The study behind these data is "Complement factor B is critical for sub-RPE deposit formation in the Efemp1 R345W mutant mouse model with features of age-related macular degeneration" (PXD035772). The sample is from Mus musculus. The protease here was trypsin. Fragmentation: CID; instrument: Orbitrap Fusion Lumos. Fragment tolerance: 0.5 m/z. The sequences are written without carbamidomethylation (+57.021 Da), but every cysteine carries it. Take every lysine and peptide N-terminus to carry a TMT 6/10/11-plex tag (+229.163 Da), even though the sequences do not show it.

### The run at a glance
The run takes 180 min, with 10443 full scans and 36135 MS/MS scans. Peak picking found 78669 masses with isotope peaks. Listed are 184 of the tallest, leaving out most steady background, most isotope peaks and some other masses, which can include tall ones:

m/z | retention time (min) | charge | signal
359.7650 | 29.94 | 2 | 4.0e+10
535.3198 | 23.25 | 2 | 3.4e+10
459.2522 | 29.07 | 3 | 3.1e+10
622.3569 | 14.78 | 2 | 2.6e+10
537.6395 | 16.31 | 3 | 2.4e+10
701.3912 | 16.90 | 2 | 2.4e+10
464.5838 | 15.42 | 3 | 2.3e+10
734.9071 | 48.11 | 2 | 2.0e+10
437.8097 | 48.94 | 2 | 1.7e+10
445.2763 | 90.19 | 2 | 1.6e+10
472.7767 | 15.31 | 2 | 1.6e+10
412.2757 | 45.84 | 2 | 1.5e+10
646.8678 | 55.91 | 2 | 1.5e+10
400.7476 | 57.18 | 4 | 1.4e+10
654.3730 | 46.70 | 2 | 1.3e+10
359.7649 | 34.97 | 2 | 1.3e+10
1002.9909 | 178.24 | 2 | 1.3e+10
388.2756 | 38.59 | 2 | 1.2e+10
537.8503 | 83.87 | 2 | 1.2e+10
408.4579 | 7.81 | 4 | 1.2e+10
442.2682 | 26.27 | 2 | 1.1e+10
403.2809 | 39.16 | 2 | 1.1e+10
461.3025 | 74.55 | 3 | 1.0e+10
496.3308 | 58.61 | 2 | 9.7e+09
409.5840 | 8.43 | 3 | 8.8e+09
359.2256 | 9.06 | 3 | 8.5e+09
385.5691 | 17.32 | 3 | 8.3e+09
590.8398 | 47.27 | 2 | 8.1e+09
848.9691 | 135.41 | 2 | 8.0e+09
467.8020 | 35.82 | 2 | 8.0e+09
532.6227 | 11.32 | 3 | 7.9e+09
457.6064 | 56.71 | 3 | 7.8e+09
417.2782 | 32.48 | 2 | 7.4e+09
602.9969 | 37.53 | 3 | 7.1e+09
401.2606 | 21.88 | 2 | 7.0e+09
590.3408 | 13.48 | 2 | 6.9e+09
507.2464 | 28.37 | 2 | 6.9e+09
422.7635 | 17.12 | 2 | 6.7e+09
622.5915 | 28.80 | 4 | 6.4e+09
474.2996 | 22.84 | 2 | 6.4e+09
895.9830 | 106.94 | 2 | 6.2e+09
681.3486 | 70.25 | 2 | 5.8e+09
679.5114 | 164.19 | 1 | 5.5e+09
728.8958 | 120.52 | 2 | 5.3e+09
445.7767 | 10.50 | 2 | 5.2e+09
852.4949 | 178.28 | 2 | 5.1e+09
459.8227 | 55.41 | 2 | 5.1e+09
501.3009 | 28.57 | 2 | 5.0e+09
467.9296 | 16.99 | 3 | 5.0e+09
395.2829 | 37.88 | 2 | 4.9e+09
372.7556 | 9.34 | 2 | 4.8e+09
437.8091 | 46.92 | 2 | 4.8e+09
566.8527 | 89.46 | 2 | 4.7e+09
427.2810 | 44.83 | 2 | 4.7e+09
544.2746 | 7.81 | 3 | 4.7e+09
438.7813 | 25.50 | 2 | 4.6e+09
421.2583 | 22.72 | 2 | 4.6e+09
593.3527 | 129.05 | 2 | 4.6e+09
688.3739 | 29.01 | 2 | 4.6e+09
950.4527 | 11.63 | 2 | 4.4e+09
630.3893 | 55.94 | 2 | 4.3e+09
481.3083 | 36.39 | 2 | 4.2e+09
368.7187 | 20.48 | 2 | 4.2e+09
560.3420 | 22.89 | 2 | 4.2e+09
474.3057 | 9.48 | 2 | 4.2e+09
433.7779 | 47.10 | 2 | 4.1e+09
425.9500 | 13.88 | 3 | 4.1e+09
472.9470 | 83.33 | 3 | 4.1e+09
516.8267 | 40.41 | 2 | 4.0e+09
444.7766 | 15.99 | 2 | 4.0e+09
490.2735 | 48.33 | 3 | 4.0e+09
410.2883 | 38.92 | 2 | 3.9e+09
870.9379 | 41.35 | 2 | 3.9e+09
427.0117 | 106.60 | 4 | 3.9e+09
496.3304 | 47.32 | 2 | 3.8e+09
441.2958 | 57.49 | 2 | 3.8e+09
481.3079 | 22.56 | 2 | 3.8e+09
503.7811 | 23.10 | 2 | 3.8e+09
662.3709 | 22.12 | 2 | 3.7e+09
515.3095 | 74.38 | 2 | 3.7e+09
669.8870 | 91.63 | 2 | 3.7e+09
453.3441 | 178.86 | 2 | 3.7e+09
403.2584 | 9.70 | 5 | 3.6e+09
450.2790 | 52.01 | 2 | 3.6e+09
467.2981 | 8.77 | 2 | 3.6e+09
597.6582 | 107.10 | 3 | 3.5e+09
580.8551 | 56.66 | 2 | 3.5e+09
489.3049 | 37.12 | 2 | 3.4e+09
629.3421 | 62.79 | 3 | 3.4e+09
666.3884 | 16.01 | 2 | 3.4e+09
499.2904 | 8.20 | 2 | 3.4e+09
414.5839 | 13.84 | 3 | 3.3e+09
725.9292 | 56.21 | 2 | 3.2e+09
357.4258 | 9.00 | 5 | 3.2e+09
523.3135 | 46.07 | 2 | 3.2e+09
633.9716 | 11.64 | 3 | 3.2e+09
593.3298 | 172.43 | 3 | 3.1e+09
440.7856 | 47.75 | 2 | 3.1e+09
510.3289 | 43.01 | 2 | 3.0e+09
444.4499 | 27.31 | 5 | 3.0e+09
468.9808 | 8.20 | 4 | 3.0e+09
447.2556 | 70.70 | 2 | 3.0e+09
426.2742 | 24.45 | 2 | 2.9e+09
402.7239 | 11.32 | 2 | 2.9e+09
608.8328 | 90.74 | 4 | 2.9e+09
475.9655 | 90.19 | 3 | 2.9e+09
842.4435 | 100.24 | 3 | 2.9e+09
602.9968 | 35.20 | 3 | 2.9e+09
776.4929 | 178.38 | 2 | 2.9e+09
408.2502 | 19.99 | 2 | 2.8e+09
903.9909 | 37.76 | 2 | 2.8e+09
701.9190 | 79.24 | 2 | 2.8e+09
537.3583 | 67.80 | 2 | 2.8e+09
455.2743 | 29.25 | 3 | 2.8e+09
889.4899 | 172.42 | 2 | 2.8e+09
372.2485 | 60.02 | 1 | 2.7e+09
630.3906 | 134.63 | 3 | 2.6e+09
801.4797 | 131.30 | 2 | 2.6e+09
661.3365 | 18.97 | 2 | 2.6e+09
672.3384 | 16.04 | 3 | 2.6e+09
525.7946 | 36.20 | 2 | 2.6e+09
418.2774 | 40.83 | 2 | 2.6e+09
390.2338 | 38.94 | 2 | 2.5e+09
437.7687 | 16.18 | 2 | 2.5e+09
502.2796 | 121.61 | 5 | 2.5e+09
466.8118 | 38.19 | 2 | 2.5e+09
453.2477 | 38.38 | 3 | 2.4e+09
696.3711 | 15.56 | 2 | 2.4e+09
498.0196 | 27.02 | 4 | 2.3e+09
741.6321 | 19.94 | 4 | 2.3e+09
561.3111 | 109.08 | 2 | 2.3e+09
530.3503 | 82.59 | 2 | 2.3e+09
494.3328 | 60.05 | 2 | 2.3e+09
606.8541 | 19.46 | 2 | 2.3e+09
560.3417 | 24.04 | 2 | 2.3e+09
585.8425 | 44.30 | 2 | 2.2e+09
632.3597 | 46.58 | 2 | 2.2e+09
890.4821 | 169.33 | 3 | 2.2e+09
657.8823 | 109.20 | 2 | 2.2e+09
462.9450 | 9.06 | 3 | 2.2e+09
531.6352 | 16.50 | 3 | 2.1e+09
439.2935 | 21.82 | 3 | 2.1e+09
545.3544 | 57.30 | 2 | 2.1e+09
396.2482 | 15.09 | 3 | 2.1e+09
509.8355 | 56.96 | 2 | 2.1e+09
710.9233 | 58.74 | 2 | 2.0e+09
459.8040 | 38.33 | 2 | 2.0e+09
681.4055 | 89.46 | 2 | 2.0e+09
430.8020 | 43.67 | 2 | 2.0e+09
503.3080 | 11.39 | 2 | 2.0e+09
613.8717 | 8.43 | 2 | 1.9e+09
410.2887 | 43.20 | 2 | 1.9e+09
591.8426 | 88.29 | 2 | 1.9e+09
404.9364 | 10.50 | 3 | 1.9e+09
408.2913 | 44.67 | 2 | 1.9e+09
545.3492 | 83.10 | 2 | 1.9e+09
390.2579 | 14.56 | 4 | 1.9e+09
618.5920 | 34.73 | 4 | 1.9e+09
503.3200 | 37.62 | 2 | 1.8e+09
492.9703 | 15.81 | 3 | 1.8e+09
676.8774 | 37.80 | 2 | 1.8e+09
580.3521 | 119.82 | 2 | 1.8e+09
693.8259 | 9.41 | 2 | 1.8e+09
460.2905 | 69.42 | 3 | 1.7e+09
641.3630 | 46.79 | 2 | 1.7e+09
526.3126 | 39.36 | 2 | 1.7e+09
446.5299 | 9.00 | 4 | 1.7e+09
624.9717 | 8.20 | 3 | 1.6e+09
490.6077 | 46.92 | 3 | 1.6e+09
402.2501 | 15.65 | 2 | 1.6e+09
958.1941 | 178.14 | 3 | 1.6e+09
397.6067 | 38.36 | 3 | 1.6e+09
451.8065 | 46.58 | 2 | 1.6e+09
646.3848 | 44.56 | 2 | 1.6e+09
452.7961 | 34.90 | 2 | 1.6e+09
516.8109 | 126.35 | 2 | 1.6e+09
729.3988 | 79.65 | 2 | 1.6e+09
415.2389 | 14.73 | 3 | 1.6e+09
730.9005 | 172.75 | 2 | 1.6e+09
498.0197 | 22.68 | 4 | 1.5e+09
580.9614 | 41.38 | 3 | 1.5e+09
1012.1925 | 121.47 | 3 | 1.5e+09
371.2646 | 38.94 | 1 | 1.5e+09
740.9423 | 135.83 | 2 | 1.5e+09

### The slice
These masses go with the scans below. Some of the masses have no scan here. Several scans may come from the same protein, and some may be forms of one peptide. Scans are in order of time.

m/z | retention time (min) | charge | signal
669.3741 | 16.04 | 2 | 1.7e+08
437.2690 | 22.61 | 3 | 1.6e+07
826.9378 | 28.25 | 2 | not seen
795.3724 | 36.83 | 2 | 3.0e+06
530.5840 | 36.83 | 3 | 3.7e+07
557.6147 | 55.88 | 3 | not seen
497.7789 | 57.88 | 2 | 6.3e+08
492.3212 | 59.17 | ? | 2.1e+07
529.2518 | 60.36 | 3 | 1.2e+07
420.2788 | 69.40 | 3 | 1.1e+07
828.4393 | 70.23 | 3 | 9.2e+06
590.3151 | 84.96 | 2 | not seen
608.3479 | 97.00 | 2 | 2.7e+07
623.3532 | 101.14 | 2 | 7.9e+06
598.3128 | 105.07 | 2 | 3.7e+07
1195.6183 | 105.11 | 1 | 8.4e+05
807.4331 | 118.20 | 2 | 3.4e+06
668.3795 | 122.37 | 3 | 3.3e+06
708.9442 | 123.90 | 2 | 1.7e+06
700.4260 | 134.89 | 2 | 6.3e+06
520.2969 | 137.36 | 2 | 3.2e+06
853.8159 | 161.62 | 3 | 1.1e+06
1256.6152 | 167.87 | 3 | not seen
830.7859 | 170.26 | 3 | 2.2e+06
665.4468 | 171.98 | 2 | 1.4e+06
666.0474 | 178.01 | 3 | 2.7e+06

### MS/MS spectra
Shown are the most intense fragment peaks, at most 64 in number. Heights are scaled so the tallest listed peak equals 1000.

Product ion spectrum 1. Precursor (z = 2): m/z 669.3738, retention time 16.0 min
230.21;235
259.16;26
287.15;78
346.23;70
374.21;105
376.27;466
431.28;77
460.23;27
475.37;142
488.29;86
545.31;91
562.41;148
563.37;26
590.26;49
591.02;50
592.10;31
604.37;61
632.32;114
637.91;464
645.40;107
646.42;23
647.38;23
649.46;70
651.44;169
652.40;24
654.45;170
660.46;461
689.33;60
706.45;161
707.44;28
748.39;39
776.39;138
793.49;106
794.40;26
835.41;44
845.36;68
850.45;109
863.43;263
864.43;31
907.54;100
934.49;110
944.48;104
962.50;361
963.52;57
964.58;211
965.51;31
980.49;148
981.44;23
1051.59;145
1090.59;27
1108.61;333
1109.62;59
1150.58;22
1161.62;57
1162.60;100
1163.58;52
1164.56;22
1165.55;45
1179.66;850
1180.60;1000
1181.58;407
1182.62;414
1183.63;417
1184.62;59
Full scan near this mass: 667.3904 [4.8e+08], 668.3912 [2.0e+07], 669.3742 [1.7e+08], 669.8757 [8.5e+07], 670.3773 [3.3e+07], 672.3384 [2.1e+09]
Candidates, best first:
* GSGGGSGSSVK - 99%
From: Keratin, type II cytoskeletal 5 (Krt5, Q922U2) (or a close relative)
Fragment matches:
a1	259.16
b1	287.15
a2	346.23
b2	374.21
y1	376.27
b3	431.28
a4	460.23
y2	475.37
b4	488.29
b5	545.31
y3	562.41
y3 isotope	563.37
a6	604.37
b6	632.32
y4	649.46
prec-H2O++	660.46
b7	689.33
y5	706.45
y5 isotope	707.44
a8	748.39
b8	776.39
y6	793.49
y6 isotope	794.40
a9	835.41
b9-H2O	845.36
y7	850.45
b9	863.43
b9 isotope	864.43
y8	907.54
a10	934.49
b10-H2O	944.48
b10	962.50
b10 isotope	963.52
y9	964.58
y9 isotope	965.51
y10	1051.59

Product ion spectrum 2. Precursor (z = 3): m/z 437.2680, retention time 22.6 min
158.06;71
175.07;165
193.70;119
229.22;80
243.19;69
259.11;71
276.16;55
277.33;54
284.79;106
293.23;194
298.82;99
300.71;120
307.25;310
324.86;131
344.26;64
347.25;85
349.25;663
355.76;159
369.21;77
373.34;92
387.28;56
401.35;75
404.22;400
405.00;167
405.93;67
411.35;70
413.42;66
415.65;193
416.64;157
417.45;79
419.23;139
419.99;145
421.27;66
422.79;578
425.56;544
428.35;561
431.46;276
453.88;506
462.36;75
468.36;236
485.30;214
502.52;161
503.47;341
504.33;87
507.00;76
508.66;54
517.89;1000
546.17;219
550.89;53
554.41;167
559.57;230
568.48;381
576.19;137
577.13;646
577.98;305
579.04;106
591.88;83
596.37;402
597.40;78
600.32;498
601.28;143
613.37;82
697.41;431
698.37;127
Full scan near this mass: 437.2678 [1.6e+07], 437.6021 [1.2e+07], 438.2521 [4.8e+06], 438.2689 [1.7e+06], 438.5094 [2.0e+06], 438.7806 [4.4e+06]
Candidates, best first:
* RVQPPVQTR - 99%
From: Latent-transforming growth factor beta-binding protein 2 (Ltbp2, O08999)
Fragment matches:
y1-NH3	158.06
y1	175.07
y2-NH3	259.11
y2	276.16
y5++	300.71
b3++	307.25
y6++	349.25
b4++	355.76
y3-NH3	387.28
y3	404.22
y7++	413.42
prec-H2O+++	431.46
b6++	453.88
b2	485.30
b7++	517.89
b8++	568.48
b3-NH3	596.37
b3-NH3 isotope	597.40
y5	600.32
y5 isotope	601.28
b3	613.37
y6	697.41
y6 isotope	698.37

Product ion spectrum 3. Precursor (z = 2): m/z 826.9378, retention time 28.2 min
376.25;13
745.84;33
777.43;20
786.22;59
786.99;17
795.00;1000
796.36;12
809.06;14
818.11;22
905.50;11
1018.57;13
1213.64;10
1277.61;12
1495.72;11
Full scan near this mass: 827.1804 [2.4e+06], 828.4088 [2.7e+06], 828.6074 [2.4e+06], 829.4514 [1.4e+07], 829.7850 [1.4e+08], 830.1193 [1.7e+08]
Candidates, best first:
* SGNM(ox)IQSANEK - 90%
From: CLIP-associating protein 1 (Clasp1, Q80TV8)
Fragment matches:
y1	376.25
y5	777.43
prec-H2O++	818.11
y6	905.50
y7	1018.57
b10	1277.61

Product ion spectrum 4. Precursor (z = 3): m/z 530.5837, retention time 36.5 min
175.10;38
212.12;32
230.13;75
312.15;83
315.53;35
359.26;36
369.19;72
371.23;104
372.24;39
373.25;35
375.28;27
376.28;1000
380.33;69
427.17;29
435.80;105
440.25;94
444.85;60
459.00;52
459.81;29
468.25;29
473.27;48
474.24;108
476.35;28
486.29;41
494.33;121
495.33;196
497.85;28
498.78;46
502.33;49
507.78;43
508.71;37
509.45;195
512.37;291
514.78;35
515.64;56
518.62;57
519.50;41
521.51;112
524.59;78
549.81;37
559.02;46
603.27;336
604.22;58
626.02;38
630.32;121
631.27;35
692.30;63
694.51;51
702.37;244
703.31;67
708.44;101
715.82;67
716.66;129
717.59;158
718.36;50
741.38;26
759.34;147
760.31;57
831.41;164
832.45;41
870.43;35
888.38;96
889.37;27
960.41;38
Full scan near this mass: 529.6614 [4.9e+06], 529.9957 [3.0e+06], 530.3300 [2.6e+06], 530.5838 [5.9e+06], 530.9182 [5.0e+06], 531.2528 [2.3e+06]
Candidates, best first:
* EDEVEEW(kyn)QHR - 90%
From: Ezrin (Ezr, P26040)
Fragment matches:
y1	175.10
y2	312.15
b1	359.26
y5-H2O++	371.23
y5++	380.33
y6-H2O++	435.80
y3	440.25
y6++	444.85
b2	474.24
y7++	494.33
b3	603.27
b3 isotope	604.22
y4	630.32
y4 isotope	631.27
b4	702.37
b4 isotope	703.31
b9++	708.44
y5-H2O	741.38
y5	759.34
y5 isotope	760.31
b5	831.41
b5 isotope	832.45
y6-H2O	870.43
y6	888.38
y6 isotope	889.37
b6	960.41

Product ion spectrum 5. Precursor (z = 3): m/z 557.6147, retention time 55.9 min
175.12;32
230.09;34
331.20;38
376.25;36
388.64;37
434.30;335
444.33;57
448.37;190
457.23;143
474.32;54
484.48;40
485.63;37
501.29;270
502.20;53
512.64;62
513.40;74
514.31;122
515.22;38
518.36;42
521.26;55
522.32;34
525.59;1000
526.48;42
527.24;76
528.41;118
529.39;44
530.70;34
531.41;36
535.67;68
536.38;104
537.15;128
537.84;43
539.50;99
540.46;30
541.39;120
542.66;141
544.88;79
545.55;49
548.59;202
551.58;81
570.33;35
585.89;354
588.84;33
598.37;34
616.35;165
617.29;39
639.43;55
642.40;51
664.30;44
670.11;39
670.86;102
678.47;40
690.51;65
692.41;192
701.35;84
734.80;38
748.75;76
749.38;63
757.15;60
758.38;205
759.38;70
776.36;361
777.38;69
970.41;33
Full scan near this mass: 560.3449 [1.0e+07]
Candidates, best first:
* TPLCGHCN(deam)NVIR - 98%
From: LIM domain-binding protein 3 (Ldb3, Q9JKS4)
Fragment matches:
y1	175.12
b1	331.20
y6++	388.64
b6++	448.37
y7++	457.23
y4	501.29
y4 isotope	502.20
a3	513.40
b7++	528.41
b3	541.39
prec-H2O+++	551.58
b8++	585.89
y5	616.35
y5 isotope	617.29
y11++	670.86
b10++	692.41
b4	701.35
b5	758.38
b5 isotope	759.38
y6	776.36
y6 isotope	777.38
y8	970.41

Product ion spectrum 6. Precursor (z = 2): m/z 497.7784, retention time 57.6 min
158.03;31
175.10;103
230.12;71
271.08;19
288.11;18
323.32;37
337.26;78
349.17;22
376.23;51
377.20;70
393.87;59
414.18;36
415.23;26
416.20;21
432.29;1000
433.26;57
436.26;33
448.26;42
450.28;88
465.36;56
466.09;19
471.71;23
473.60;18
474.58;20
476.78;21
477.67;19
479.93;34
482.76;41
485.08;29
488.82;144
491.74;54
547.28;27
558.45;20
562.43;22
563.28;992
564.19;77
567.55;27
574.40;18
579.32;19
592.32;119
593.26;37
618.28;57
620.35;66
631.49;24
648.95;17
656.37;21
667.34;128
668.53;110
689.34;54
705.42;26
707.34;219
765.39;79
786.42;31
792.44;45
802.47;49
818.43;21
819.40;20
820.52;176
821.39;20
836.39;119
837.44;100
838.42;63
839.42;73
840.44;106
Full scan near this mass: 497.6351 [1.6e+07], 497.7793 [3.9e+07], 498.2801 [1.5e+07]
Candidates, best first:
* FADGSIR - 90%
From: Succinate dehydrogenase [ubiquinone] flavoprotein subunit, mitochondrial (Sdha, Q8K2B3)
Fragment matches:
y1	175.10
a1	349.17
b1	377.20
y4-H2O	414.18
y4	432.29
y4 isotope	433.26
b2	448.26
prec-H2O++	488.82
y5	547.28
b3	563.28
b3 isotope	564.19
a4	592.32
y6	618.28
b4	620.35
b5-H2O	689.34
b5	707.34
a6	792.44
b6-H2O	802.47
b6	820.52
b6 isotope	821.39

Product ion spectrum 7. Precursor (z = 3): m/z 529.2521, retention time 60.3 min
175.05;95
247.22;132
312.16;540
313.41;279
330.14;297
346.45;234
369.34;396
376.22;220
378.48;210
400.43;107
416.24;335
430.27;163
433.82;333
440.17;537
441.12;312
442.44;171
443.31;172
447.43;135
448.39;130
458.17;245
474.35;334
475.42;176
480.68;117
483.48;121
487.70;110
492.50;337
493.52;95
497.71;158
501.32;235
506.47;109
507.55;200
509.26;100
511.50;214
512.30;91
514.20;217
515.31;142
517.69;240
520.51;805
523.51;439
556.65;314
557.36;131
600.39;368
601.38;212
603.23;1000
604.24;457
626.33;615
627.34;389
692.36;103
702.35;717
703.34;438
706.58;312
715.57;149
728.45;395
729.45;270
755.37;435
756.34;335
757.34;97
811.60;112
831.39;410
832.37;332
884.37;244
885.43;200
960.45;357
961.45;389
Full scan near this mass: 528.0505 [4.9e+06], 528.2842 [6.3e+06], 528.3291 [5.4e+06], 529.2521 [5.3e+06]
Compared with scan 4, this peptide measures about 3.99 Da lighter. Shared peaks include scan 4's b2, b3, b4, b5, b6, y1, y2 and y3. Moved by the same mass, divided by the ion's charge: that scan's b9++ to 706.58, y4 to 626.33, y5 to 755.37, y5++ to 378.48, y6 to 884.37.
Candidates, best first:
* EDEVEEWQHR - 99%
From: Ezrin (Ezr, P26040)
Fragment matches:
y1	175.05
y2	312.16
y5++	378.48
b5++	416.24
y3	440.17
b2	474.35
b6++	480.68
y7++	492.50
prec-H2O+++	523.51
y8++	556.65
b3	603.23
b3 isotope	604.24
y4	626.33
b4	702.35
b9++	706.58
y5	755.37
b5	831.39
y6	884.37
b6	960.45

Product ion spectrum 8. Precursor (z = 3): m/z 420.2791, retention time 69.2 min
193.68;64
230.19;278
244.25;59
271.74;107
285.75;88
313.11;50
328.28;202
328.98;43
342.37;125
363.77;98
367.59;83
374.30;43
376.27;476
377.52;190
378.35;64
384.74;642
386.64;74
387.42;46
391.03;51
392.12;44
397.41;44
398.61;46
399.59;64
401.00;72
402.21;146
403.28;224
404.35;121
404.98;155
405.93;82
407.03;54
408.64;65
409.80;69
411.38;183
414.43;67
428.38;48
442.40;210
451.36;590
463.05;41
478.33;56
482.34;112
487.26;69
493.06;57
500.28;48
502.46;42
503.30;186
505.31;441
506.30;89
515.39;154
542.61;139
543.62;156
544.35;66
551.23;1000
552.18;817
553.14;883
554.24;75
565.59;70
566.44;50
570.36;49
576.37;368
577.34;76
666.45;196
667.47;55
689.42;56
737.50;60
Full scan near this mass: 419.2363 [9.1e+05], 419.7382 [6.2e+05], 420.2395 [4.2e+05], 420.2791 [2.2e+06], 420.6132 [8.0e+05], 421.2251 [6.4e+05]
Candidates, best first:
* RLALAEK - 98%
From: Protein phosphatase 1 regulatory subunit 21 (Ppp1r21, Q3TDD9)
Fragment matches:
b3++	285.75
b4++	342.37
y1	376.27
b6++	442.40
b2-NH3	482.34
y2-H2O	487.26
y2	505.31
y2 isotope	506.30
b3	570.36
y3	576.37
y3 isotope	577.34
y4	689.42

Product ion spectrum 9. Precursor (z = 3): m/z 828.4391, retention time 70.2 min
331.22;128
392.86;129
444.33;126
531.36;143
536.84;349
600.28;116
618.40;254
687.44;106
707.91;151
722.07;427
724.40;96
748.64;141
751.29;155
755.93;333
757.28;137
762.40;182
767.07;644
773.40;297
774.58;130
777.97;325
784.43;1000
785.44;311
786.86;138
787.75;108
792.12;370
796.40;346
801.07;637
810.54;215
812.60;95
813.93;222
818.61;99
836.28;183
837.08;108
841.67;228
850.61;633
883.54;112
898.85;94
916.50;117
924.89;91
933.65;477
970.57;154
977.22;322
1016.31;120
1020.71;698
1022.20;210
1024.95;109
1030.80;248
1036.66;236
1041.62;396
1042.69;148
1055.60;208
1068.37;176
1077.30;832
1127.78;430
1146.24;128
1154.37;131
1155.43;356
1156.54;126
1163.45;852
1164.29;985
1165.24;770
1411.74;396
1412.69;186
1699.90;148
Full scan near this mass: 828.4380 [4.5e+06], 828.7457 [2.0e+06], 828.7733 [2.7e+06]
Candidates, best first:
* TLSSPSNRPSGEASVPPTSAVGR - 99%
From: a variant or close relative of Ataxin-2-like protein (Atxn2l, Q7TQH0)
Fragment matches:
y3 or b1	331.22
y8++	392.86
b2	444.33
b3	531.36
b8++	536.84
b4-H2O	600.28
b4	618.40
y7	687.44
b12++	722.07
b13-H2O++	748.64
b13++	757.28
y8	784.43
y8 isotope	785.44
b14-H2O++	792.12
b14++	801.07
y17++ or b15-H2O++	841.67
b15++	850.61
y9	883.54
b16++	898.85
b7	916.50
y19++	933.65
y10	970.57
y20++	977.22
y21++	1020.71
y11 or b19++	1041.62
b8-NH3	1055.60
y22++ or b20++	1077.30
b22-H2O++	1146.24
b22++	1155.43
y15	1411.74
y15 isotope	1412.69
b15	1699.90

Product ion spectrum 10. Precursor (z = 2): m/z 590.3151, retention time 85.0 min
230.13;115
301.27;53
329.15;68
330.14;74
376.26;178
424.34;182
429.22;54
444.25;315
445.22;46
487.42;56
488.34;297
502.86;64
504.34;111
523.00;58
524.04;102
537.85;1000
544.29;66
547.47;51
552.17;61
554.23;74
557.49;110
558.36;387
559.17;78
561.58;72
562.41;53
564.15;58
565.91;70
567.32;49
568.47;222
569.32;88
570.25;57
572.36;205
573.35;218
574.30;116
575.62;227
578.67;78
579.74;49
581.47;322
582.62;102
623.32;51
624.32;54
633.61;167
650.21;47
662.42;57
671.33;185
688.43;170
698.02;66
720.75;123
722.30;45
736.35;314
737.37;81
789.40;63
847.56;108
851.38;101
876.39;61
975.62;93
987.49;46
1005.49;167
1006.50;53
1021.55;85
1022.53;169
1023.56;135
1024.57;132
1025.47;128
Candidates, best first:
* VDLMTSER - 99%
From: G protein-regulated inducer of neurite outgrowth 1 (Gprin1, Q3UNH4)
Fragment matches:
a1	301.27
b1	329.15
b2	444.25
b2 isotope	445.22
prec-H2O++	581.47
y5	623.32
b4	688.43
y6	736.35
y6 isotope	737.37
b5	789.40
y7	851.38
b6	876.39
b7-H2O	987.49
b7	1005.49
b7 isotope	1006.50

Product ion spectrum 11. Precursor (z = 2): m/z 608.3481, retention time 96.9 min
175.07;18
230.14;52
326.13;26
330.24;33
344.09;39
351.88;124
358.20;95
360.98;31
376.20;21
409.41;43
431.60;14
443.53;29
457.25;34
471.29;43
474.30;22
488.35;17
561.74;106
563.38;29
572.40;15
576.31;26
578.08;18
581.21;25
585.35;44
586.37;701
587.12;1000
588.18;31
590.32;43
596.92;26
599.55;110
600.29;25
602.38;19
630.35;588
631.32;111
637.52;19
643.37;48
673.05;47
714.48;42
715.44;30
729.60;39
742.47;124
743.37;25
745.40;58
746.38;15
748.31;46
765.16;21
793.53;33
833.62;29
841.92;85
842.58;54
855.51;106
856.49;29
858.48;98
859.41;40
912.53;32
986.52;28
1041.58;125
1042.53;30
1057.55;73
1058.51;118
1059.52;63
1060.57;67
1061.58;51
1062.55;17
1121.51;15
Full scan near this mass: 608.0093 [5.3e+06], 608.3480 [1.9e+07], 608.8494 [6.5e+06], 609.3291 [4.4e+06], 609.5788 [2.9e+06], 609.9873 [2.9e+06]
Candidates, best first:
* QLDGVLGER - 99%
From: Keratin, type II cytoskeletal 5 (Krt5, Q922U2) (or a close relative)
Fragment matches:
y1	175.07
a1	330.24
y3-NH3	344.09
b1	358.20
y4-NH3	457.25
b2	471.29
y4	474.30
b3	586.37
prec-H2O++	599.55
y6	630.35
y6 isotope	631.32
b4	643.37
a5	714.48
b5	742.47
b5 isotope	743.37
y7	745.40
y7 isotope	746.38
b6	855.51
b6 isotope	856.49
y8	858.48
y8 isotope	859.41
b7	912.53
b8	1041.58
b8 isotope	1042.53

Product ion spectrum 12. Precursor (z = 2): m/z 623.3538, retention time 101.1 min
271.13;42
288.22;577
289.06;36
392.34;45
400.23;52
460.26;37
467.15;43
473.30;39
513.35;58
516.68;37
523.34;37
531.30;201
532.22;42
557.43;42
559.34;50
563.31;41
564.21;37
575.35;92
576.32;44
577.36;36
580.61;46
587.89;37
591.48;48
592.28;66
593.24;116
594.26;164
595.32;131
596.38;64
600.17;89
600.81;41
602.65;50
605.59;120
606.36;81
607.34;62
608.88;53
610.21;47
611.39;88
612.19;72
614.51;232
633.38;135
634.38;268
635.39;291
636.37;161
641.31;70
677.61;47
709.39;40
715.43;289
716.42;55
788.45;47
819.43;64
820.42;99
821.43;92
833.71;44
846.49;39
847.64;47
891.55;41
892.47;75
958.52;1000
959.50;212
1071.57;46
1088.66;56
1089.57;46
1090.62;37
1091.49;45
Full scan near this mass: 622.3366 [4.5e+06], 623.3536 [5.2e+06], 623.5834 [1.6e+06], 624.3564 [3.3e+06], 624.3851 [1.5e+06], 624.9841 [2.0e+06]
Candidates, best first:
* GLLSDQDLR - 99%
From: DnaJ homolog subfamily C member 30, mitochondrial (Dnajc30, P59041)
Fragment matches:
y2	288.22
b2	400.23
y4	531.30
y4 isotope	532.22
prec-H2O++	614.51
b5	715.43
y7	846.49
b7	958.52
y8	959.50
b8	1071.57

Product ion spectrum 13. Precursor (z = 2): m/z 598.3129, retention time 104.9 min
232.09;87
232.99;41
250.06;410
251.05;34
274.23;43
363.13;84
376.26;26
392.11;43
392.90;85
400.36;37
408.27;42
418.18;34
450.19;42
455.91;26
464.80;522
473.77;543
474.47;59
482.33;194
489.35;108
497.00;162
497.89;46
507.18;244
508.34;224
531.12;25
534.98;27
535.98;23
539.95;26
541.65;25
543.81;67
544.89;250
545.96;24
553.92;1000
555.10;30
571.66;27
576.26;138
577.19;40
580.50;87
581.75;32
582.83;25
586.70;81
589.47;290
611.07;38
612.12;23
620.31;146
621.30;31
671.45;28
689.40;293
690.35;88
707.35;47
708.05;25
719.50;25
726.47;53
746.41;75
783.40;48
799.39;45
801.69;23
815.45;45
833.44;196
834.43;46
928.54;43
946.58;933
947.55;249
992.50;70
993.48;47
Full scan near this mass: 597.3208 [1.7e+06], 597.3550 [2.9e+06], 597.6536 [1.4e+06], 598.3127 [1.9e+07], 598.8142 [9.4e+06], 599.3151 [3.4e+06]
Candidates, best first:
* TSASIGSLCA - 99%
From: Myelin proteolipid protein (Plp1, P60202)
Fragment matches:
y2-H2O	232.09
y2	250.06
y3	363.13
b2-H2O	400.36
b2	418.18
y4	450.19
b3	489.35
y5	507.18
b4	576.26
b4 isotope	577.19
prec-H2O++	589.47
y6	620.31
y6 isotope	621.30
b5-H2O	671.45
b5	689.40
b5 isotope	690.35
y7	707.35
b6	746.41
b7-H2O	815.45
b7	833.44
b7 isotope	834.43
b8-H2O	928.54
b8	946.58
b8 isotope	947.55

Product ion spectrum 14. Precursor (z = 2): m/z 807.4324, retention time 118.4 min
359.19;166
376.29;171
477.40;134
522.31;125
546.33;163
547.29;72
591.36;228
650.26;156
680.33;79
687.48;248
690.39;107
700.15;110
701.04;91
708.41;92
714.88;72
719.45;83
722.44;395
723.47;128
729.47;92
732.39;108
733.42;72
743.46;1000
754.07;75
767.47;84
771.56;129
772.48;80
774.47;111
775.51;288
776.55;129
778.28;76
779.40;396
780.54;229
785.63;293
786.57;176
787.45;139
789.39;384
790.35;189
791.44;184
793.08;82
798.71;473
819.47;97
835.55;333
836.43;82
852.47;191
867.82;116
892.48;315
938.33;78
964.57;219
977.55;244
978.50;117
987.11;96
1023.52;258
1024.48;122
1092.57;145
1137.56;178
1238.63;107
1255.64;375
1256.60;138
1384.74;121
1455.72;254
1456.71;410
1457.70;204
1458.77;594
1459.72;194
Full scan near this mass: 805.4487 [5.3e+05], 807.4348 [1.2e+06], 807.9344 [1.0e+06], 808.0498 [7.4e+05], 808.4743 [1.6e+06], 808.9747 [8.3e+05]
Candidates, best first:
* EYQELMNTK - 99%
From: Keratin, type II cytoskeletal 5 (Krt5, Q922U2) (or a close relative)
Fragment matches:
b1	359.19
y1	376.29
y2	477.40
b2	522.31
y3	591.36
b3	650.26
y4	722.44
y4 isotope	723.47
b4	779.40
b4 isotope	780.54
prec-H2O++	798.71
y5	835.55
y5 isotope	836.43
b5	892.48
y6	964.57
b6	1023.52
b6 isotope	1024.48
y7	1092.57
b7	1137.56
b8	1238.63
y8	1255.64
y8 isotope	1256.60

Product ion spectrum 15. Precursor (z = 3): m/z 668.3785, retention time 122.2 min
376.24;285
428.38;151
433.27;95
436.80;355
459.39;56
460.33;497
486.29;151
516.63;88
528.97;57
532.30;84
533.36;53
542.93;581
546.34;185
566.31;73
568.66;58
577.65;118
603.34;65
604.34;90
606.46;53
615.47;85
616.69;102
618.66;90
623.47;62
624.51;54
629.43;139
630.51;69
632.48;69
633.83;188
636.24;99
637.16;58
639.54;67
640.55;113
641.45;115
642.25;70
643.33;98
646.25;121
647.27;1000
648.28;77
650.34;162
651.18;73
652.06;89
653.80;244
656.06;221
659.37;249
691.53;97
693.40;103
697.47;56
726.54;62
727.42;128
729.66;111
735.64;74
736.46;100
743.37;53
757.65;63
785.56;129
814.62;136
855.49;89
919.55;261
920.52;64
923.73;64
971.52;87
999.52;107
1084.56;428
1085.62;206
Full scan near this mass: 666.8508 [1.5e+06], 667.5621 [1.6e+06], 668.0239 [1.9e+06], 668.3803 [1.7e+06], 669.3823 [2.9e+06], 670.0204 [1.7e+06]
Candidates, best first:
* RLEEDVLPEM(ox)GIK - 98%
From: Serine protease inhibitor A3K (Serpina3k, P07759)
Fragment matches:
y1	376.24
b5++	436.80
y6++	460.33
b6++	486.29
y7++	516.63
b7++	542.93
y3	546.34
y8++	566.31
b9-H2O++ or b9-NH3++	647.27
b9++	656.06
y4	693.40
b10++	729.66
b12++	814.62
b5-NH3	855.49
y6	919.55
y6 isotope	920.52
b6	971.52
b7	1084.56
b7 isotope	1085.62

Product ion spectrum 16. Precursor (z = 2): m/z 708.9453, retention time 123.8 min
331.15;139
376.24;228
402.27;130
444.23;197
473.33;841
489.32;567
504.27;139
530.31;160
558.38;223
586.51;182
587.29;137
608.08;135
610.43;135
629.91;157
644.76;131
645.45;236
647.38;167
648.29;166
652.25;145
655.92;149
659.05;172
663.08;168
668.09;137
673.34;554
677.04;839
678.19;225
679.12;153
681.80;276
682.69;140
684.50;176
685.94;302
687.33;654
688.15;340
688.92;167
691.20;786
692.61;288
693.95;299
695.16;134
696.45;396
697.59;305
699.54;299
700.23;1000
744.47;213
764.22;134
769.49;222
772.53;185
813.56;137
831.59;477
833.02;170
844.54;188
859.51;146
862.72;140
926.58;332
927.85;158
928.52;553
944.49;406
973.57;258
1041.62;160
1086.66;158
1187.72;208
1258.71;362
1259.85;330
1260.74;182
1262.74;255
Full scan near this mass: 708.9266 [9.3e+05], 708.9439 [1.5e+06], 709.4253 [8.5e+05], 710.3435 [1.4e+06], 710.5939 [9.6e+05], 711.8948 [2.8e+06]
Candidates, best first:
* TLNSVSLPK - 99%
From: Hepatocyte growth factor receptor (Met, P16056)
Fragment matches:
b1	331.15
y1	376.24
b2	444.23
y2	473.33
a3	530.31
b3	558.38
y3	586.51
b4	645.45
y4	673.34
prec-H2O++	700.23
b5	744.47
y5	772.53
b6	831.59
y6	859.51
b7-H2O	926.58
b7	944.49
y7	973.57
b8	1041.62
y8	1086.66

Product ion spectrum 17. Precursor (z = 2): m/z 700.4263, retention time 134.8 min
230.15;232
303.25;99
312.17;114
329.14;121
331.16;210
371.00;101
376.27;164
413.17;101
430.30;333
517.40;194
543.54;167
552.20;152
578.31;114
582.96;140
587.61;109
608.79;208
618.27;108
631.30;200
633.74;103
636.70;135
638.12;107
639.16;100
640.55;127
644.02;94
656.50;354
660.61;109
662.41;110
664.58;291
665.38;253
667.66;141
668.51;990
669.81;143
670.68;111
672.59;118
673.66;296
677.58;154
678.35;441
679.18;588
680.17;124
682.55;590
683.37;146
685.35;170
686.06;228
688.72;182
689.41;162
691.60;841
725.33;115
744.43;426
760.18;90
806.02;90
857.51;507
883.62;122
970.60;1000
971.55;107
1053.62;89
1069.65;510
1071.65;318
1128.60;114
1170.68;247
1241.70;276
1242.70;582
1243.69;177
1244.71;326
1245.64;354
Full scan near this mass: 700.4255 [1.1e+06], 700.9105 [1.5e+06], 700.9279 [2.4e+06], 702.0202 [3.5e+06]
Candidates, best first:
* TVSNLILTGPR - 99%
From: DEP domain-containing mTOR-interacting protein (Deptor, Q570Y9)
Fragment matches:
a1	303.25
y3-NH3	312.17
y3	329.14
b1	331.16
y4-NH3	413.17
b2 or y4	430.30
b3	517.40
b4	631.30
y6	656.50
prec-H2O++	691.60
b5	744.43
b6	857.51
y8	883.62
y9	970.60
y9 isotope	971.55
b8-H2O	1053.62
y10	1069.65
b8	1071.65
b9	1128.60

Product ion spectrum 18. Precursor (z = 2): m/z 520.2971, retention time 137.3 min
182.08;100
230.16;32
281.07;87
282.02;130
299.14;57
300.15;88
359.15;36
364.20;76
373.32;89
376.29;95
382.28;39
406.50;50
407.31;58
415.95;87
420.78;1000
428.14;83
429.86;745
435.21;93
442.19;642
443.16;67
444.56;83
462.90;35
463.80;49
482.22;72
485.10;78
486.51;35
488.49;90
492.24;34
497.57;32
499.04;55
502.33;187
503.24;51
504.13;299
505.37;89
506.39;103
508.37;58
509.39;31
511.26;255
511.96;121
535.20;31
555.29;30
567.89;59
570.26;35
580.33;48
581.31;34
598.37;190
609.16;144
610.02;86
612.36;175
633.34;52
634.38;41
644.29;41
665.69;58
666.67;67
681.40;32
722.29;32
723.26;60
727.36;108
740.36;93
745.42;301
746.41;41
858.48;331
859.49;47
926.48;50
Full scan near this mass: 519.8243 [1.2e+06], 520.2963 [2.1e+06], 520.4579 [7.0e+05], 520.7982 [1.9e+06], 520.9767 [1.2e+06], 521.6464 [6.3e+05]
Candidates, best first: none found

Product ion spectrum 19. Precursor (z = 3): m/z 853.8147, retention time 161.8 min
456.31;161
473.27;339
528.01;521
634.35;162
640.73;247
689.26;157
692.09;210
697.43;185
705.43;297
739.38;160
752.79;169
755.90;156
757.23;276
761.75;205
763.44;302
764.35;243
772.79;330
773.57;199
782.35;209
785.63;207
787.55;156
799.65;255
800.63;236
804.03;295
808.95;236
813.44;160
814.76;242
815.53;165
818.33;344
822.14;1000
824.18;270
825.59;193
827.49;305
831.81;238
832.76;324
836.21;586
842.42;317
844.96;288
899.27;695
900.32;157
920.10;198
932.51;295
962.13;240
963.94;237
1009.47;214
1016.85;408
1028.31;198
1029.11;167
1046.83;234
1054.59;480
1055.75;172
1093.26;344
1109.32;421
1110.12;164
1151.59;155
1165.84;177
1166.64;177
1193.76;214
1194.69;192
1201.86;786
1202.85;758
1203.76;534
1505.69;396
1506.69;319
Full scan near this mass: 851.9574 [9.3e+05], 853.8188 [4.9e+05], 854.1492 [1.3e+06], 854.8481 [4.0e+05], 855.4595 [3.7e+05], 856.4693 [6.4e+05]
Candidates, best first:
* LLQLKPQELCDEEEK - 99%
From: Leucine-rich repeat-containing protein 17 (Lrrc17, Q9CXD9)
Fragment matches:
b2	456.31
b5++	528.01
y3	634.35
y8++ or b7++	640.73
b4	697.43
b9++	761.75
y4	763.44
b11++	899.27
b12++	963.94
b13++	1028.31
b5	1054.59
b5 isotope	1055.75
y14++	1109.32
y7	1151.59
y10	1505.69
y10 isotope	1506.69

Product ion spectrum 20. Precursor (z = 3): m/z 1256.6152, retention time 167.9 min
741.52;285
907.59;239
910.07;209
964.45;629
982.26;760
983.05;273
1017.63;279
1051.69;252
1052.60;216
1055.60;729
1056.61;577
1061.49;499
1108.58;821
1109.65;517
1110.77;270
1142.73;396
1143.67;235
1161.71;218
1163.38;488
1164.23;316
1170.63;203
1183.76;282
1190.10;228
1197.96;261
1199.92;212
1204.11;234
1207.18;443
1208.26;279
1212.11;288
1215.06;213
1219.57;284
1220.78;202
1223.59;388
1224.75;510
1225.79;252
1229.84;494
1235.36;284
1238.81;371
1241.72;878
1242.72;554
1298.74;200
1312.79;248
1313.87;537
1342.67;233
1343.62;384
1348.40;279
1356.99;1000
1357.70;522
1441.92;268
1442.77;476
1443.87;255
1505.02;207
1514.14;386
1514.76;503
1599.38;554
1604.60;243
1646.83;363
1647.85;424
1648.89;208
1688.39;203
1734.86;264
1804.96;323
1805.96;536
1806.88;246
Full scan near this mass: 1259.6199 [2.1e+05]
Candidates, best first:
* GGGGLGLGSGLSVGGSGFSAGSSQGGM(ox)SFGSGGGSGSSVK isolated at M+1 - 85%
From: Keratin, type II cytoskeletal 5 (Krt5, Q922U2) (or a close relative)
Fragment matches:
b7	741.52
y8	907.59
y18++	910.07
y9	964.45
y20++	982.26
y21++	1017.63
y10	1051.69
b11	1055.60
b11 isotope	1056.61
y11	1108.58
y11 isotope	1109.65
b12	1142.73
b12 isotope	1143.67
y24++	1163.38
b27-H2O++	1204.11
y26++	1235.36
b13	1241.72
b13 isotope	1242.72
b14	1298.74
y13	1342.67
y29++	1356.99
y31++	1441.92
b16	1442.77
b16 isotope	1443.87
y33++	1514.14
b18 or b38++	1646.83
b20	1804.96

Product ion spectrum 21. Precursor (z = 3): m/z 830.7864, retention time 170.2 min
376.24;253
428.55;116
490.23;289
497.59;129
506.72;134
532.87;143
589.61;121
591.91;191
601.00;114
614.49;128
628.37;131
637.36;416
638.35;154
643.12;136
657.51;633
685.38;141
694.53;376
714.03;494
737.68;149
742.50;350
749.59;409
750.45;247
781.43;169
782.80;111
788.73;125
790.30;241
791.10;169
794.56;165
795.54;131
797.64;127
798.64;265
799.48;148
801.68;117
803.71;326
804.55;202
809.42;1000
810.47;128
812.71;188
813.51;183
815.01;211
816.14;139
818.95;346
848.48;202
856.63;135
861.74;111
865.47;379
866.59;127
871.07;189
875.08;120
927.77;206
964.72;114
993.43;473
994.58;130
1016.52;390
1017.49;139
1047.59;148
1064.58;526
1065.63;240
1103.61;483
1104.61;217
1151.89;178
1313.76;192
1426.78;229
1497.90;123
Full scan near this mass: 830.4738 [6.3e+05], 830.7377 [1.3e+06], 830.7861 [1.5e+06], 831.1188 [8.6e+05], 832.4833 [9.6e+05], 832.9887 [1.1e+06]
Candidates, best first:
* VTALQGGCSPLLAQDIM(ox)NK - 99%
From: Microtubule-associated protein (Map4, A0A0G2JFH2)
Fragment matches:
y1	376.24
y2	490.23
y7++	532.87
b10-H2O++	591.91
b10++	601.00
b4	614.49
y3	637.36
y3 isotope	638.35
b11++	657.51
y10++	694.53
b12++	714.03
b5	742.50
b13++	749.59
y4	750.45
b6-H2O	781.43
y5-NH3	848.48
b7	856.63
y5	865.47
y5 isotope	866.59
b15++	871.07
y14++	875.08
b16++	927.77
y6	993.43
y6 isotope	994.58
b8	1016.52
b8 isotope	1017.49
y7-NH3	1047.59
y7	1064.58
y7 isotope	1065.63
b9	1103.61
b9 isotope	1104.61
b11	1313.76
b12	1426.78
b13	1497.90

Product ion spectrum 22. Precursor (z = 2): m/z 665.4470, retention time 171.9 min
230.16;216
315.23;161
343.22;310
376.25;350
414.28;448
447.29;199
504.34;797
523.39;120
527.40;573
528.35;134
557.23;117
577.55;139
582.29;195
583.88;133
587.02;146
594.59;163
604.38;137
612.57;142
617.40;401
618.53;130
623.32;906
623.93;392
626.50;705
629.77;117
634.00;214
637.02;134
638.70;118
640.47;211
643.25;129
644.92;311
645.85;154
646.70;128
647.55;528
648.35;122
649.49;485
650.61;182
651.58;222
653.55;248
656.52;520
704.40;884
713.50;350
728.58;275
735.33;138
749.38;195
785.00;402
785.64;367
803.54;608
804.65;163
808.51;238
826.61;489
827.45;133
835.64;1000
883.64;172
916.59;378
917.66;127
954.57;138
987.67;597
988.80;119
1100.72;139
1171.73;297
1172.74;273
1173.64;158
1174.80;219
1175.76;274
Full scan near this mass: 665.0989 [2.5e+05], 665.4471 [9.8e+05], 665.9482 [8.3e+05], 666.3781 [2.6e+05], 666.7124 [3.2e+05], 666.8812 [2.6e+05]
Candidates, best first:
* LALVSLGAK - 95%
From: Serine protease inhibitor A3K (Serpina3k, P07759) (or a close relative)
Fragment matches:
a1	315.23
b1	343.22
y1	376.25
b2	414.28
y2	447.29
y3	504.34
b3	527.40
b3 isotope	528.35
y4	617.40
y4 isotope	618.53
b4	626.50
prec-H2O++	656.52
y5	704.40
b5	713.50
y6	803.54
y6 isotope	804.65
b6-H2O	808.51
b6	826.61
b6 isotope	827.45
b7	883.64
y7	916.59
y7 isotope	917.66
b8	954.57
y8	987.67
y8 isotope	988.80

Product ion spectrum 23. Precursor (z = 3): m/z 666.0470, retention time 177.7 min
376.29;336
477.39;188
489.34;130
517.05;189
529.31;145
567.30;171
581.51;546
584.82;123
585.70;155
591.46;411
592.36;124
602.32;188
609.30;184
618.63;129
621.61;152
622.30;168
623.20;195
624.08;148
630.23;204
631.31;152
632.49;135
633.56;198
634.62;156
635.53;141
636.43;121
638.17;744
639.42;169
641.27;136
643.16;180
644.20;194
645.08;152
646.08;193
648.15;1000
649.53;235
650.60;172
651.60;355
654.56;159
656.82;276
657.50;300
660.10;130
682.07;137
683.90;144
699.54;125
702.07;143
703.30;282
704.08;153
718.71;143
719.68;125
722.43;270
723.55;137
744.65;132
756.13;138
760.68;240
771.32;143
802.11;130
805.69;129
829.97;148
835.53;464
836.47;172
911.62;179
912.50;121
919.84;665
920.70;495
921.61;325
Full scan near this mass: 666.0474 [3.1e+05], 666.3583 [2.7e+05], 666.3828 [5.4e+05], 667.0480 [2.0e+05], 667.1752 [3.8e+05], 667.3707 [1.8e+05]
Compared with scan 14, the neutral mass is about 382.27 Da heavier. The peaks in common include scan 14's y1, y2, y3, y4 and y5.
Candidates, best first:
* LLREYQELMNTK - 98%
From: Keratin, type II cytoskeletal 5 (Krt5, Q922U2) (or a close relative)
Fragment matches:
y1	376.29
y2	477.39
b6++	517.05
b7++	581.51
y3	591.46
y3 isotope	592.36
b8++	638.17
y4	722.43
b10++	760.68
y5	835.53
y5 isotope	836.47

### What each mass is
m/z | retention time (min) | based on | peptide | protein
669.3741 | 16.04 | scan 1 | GSGGGSGSSVK | Krt5 (or a close relative)
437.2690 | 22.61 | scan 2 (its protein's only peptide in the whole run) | RVQPPVQTR | Ltbp2 (rests on one peptide)
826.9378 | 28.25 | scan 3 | SGNM(ox)IQSANEK | Clasp1
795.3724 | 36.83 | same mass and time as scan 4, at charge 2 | EDEVEEW(kyn)QHR | Ezr
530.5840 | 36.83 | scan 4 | EDEVEEW(kyn)QHR | Ezr
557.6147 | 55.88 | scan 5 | TPLCGHCN(deam)NVIR | Ldb3
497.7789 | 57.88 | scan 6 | FADGSIR | Sdha
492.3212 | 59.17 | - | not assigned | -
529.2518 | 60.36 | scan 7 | EDEVEEWQHR | Ezr
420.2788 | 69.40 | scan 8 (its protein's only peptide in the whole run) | RLALAEK | Ppp1r21 (rests on one peptide)
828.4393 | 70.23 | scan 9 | TLSSPSNRPSGEASVPPTSAVGR | a variant or close relative of Atxn2l
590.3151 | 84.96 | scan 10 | VDLMTSER | Gprin1
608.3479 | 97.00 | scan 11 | QLDGVLGER | Krt5 (or a close relative)
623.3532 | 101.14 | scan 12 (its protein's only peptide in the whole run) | GLLSDQDLR | Dnajc30 (rests on one peptide)
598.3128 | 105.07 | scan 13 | TSASIGSLCA | Plp1
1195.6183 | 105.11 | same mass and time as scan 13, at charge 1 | TSASIGSLCA | Plp1
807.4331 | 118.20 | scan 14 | EYQELMNTK | Krt5 (or a close relative)
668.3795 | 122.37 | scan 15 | RLEEDVLPEM(ox)GIK | Serpina3k
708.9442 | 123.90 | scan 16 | TLNSVSLPK | Met
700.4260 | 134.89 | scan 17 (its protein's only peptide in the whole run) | TVSNLILTGPR | Deptor (rests on one peptide)
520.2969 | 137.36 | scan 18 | not assigned | -
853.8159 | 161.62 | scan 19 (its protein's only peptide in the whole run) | LLQLKPQELCDEEEK | Lrrc17 (rests on one peptide)
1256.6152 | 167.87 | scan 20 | GGGGLGLGSGLSVGGSGFSAGSSQGGM(ox)SFGSGGGSGSSVK isolated at M+1 | Krt5 (or a close relative)
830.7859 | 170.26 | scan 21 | VTALQGGCSPLLAQDIM(ox)NK | Map4
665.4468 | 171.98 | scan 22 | LALVSLGAK | Serpina3k (or a close relative)
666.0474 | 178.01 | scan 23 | LLREYQELMNTK | Krt5 (or a close relative)

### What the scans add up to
- Scans 1, 11, 14, 20 and 23: 5 peptides of Keratin, type II cytoskeletal 5 (Krt5, Q922U2). These scans cover residues 223-231, 443-454 and 527-566 of its 580 residues.
- Scans 15 and 22: 2 peptides of Serine protease inhibitor A3K (Serpina3k, P07759). These scans cover residues 83-91 and 322-334 of its 418 residues. 1 of the peptides could also come from a close relative.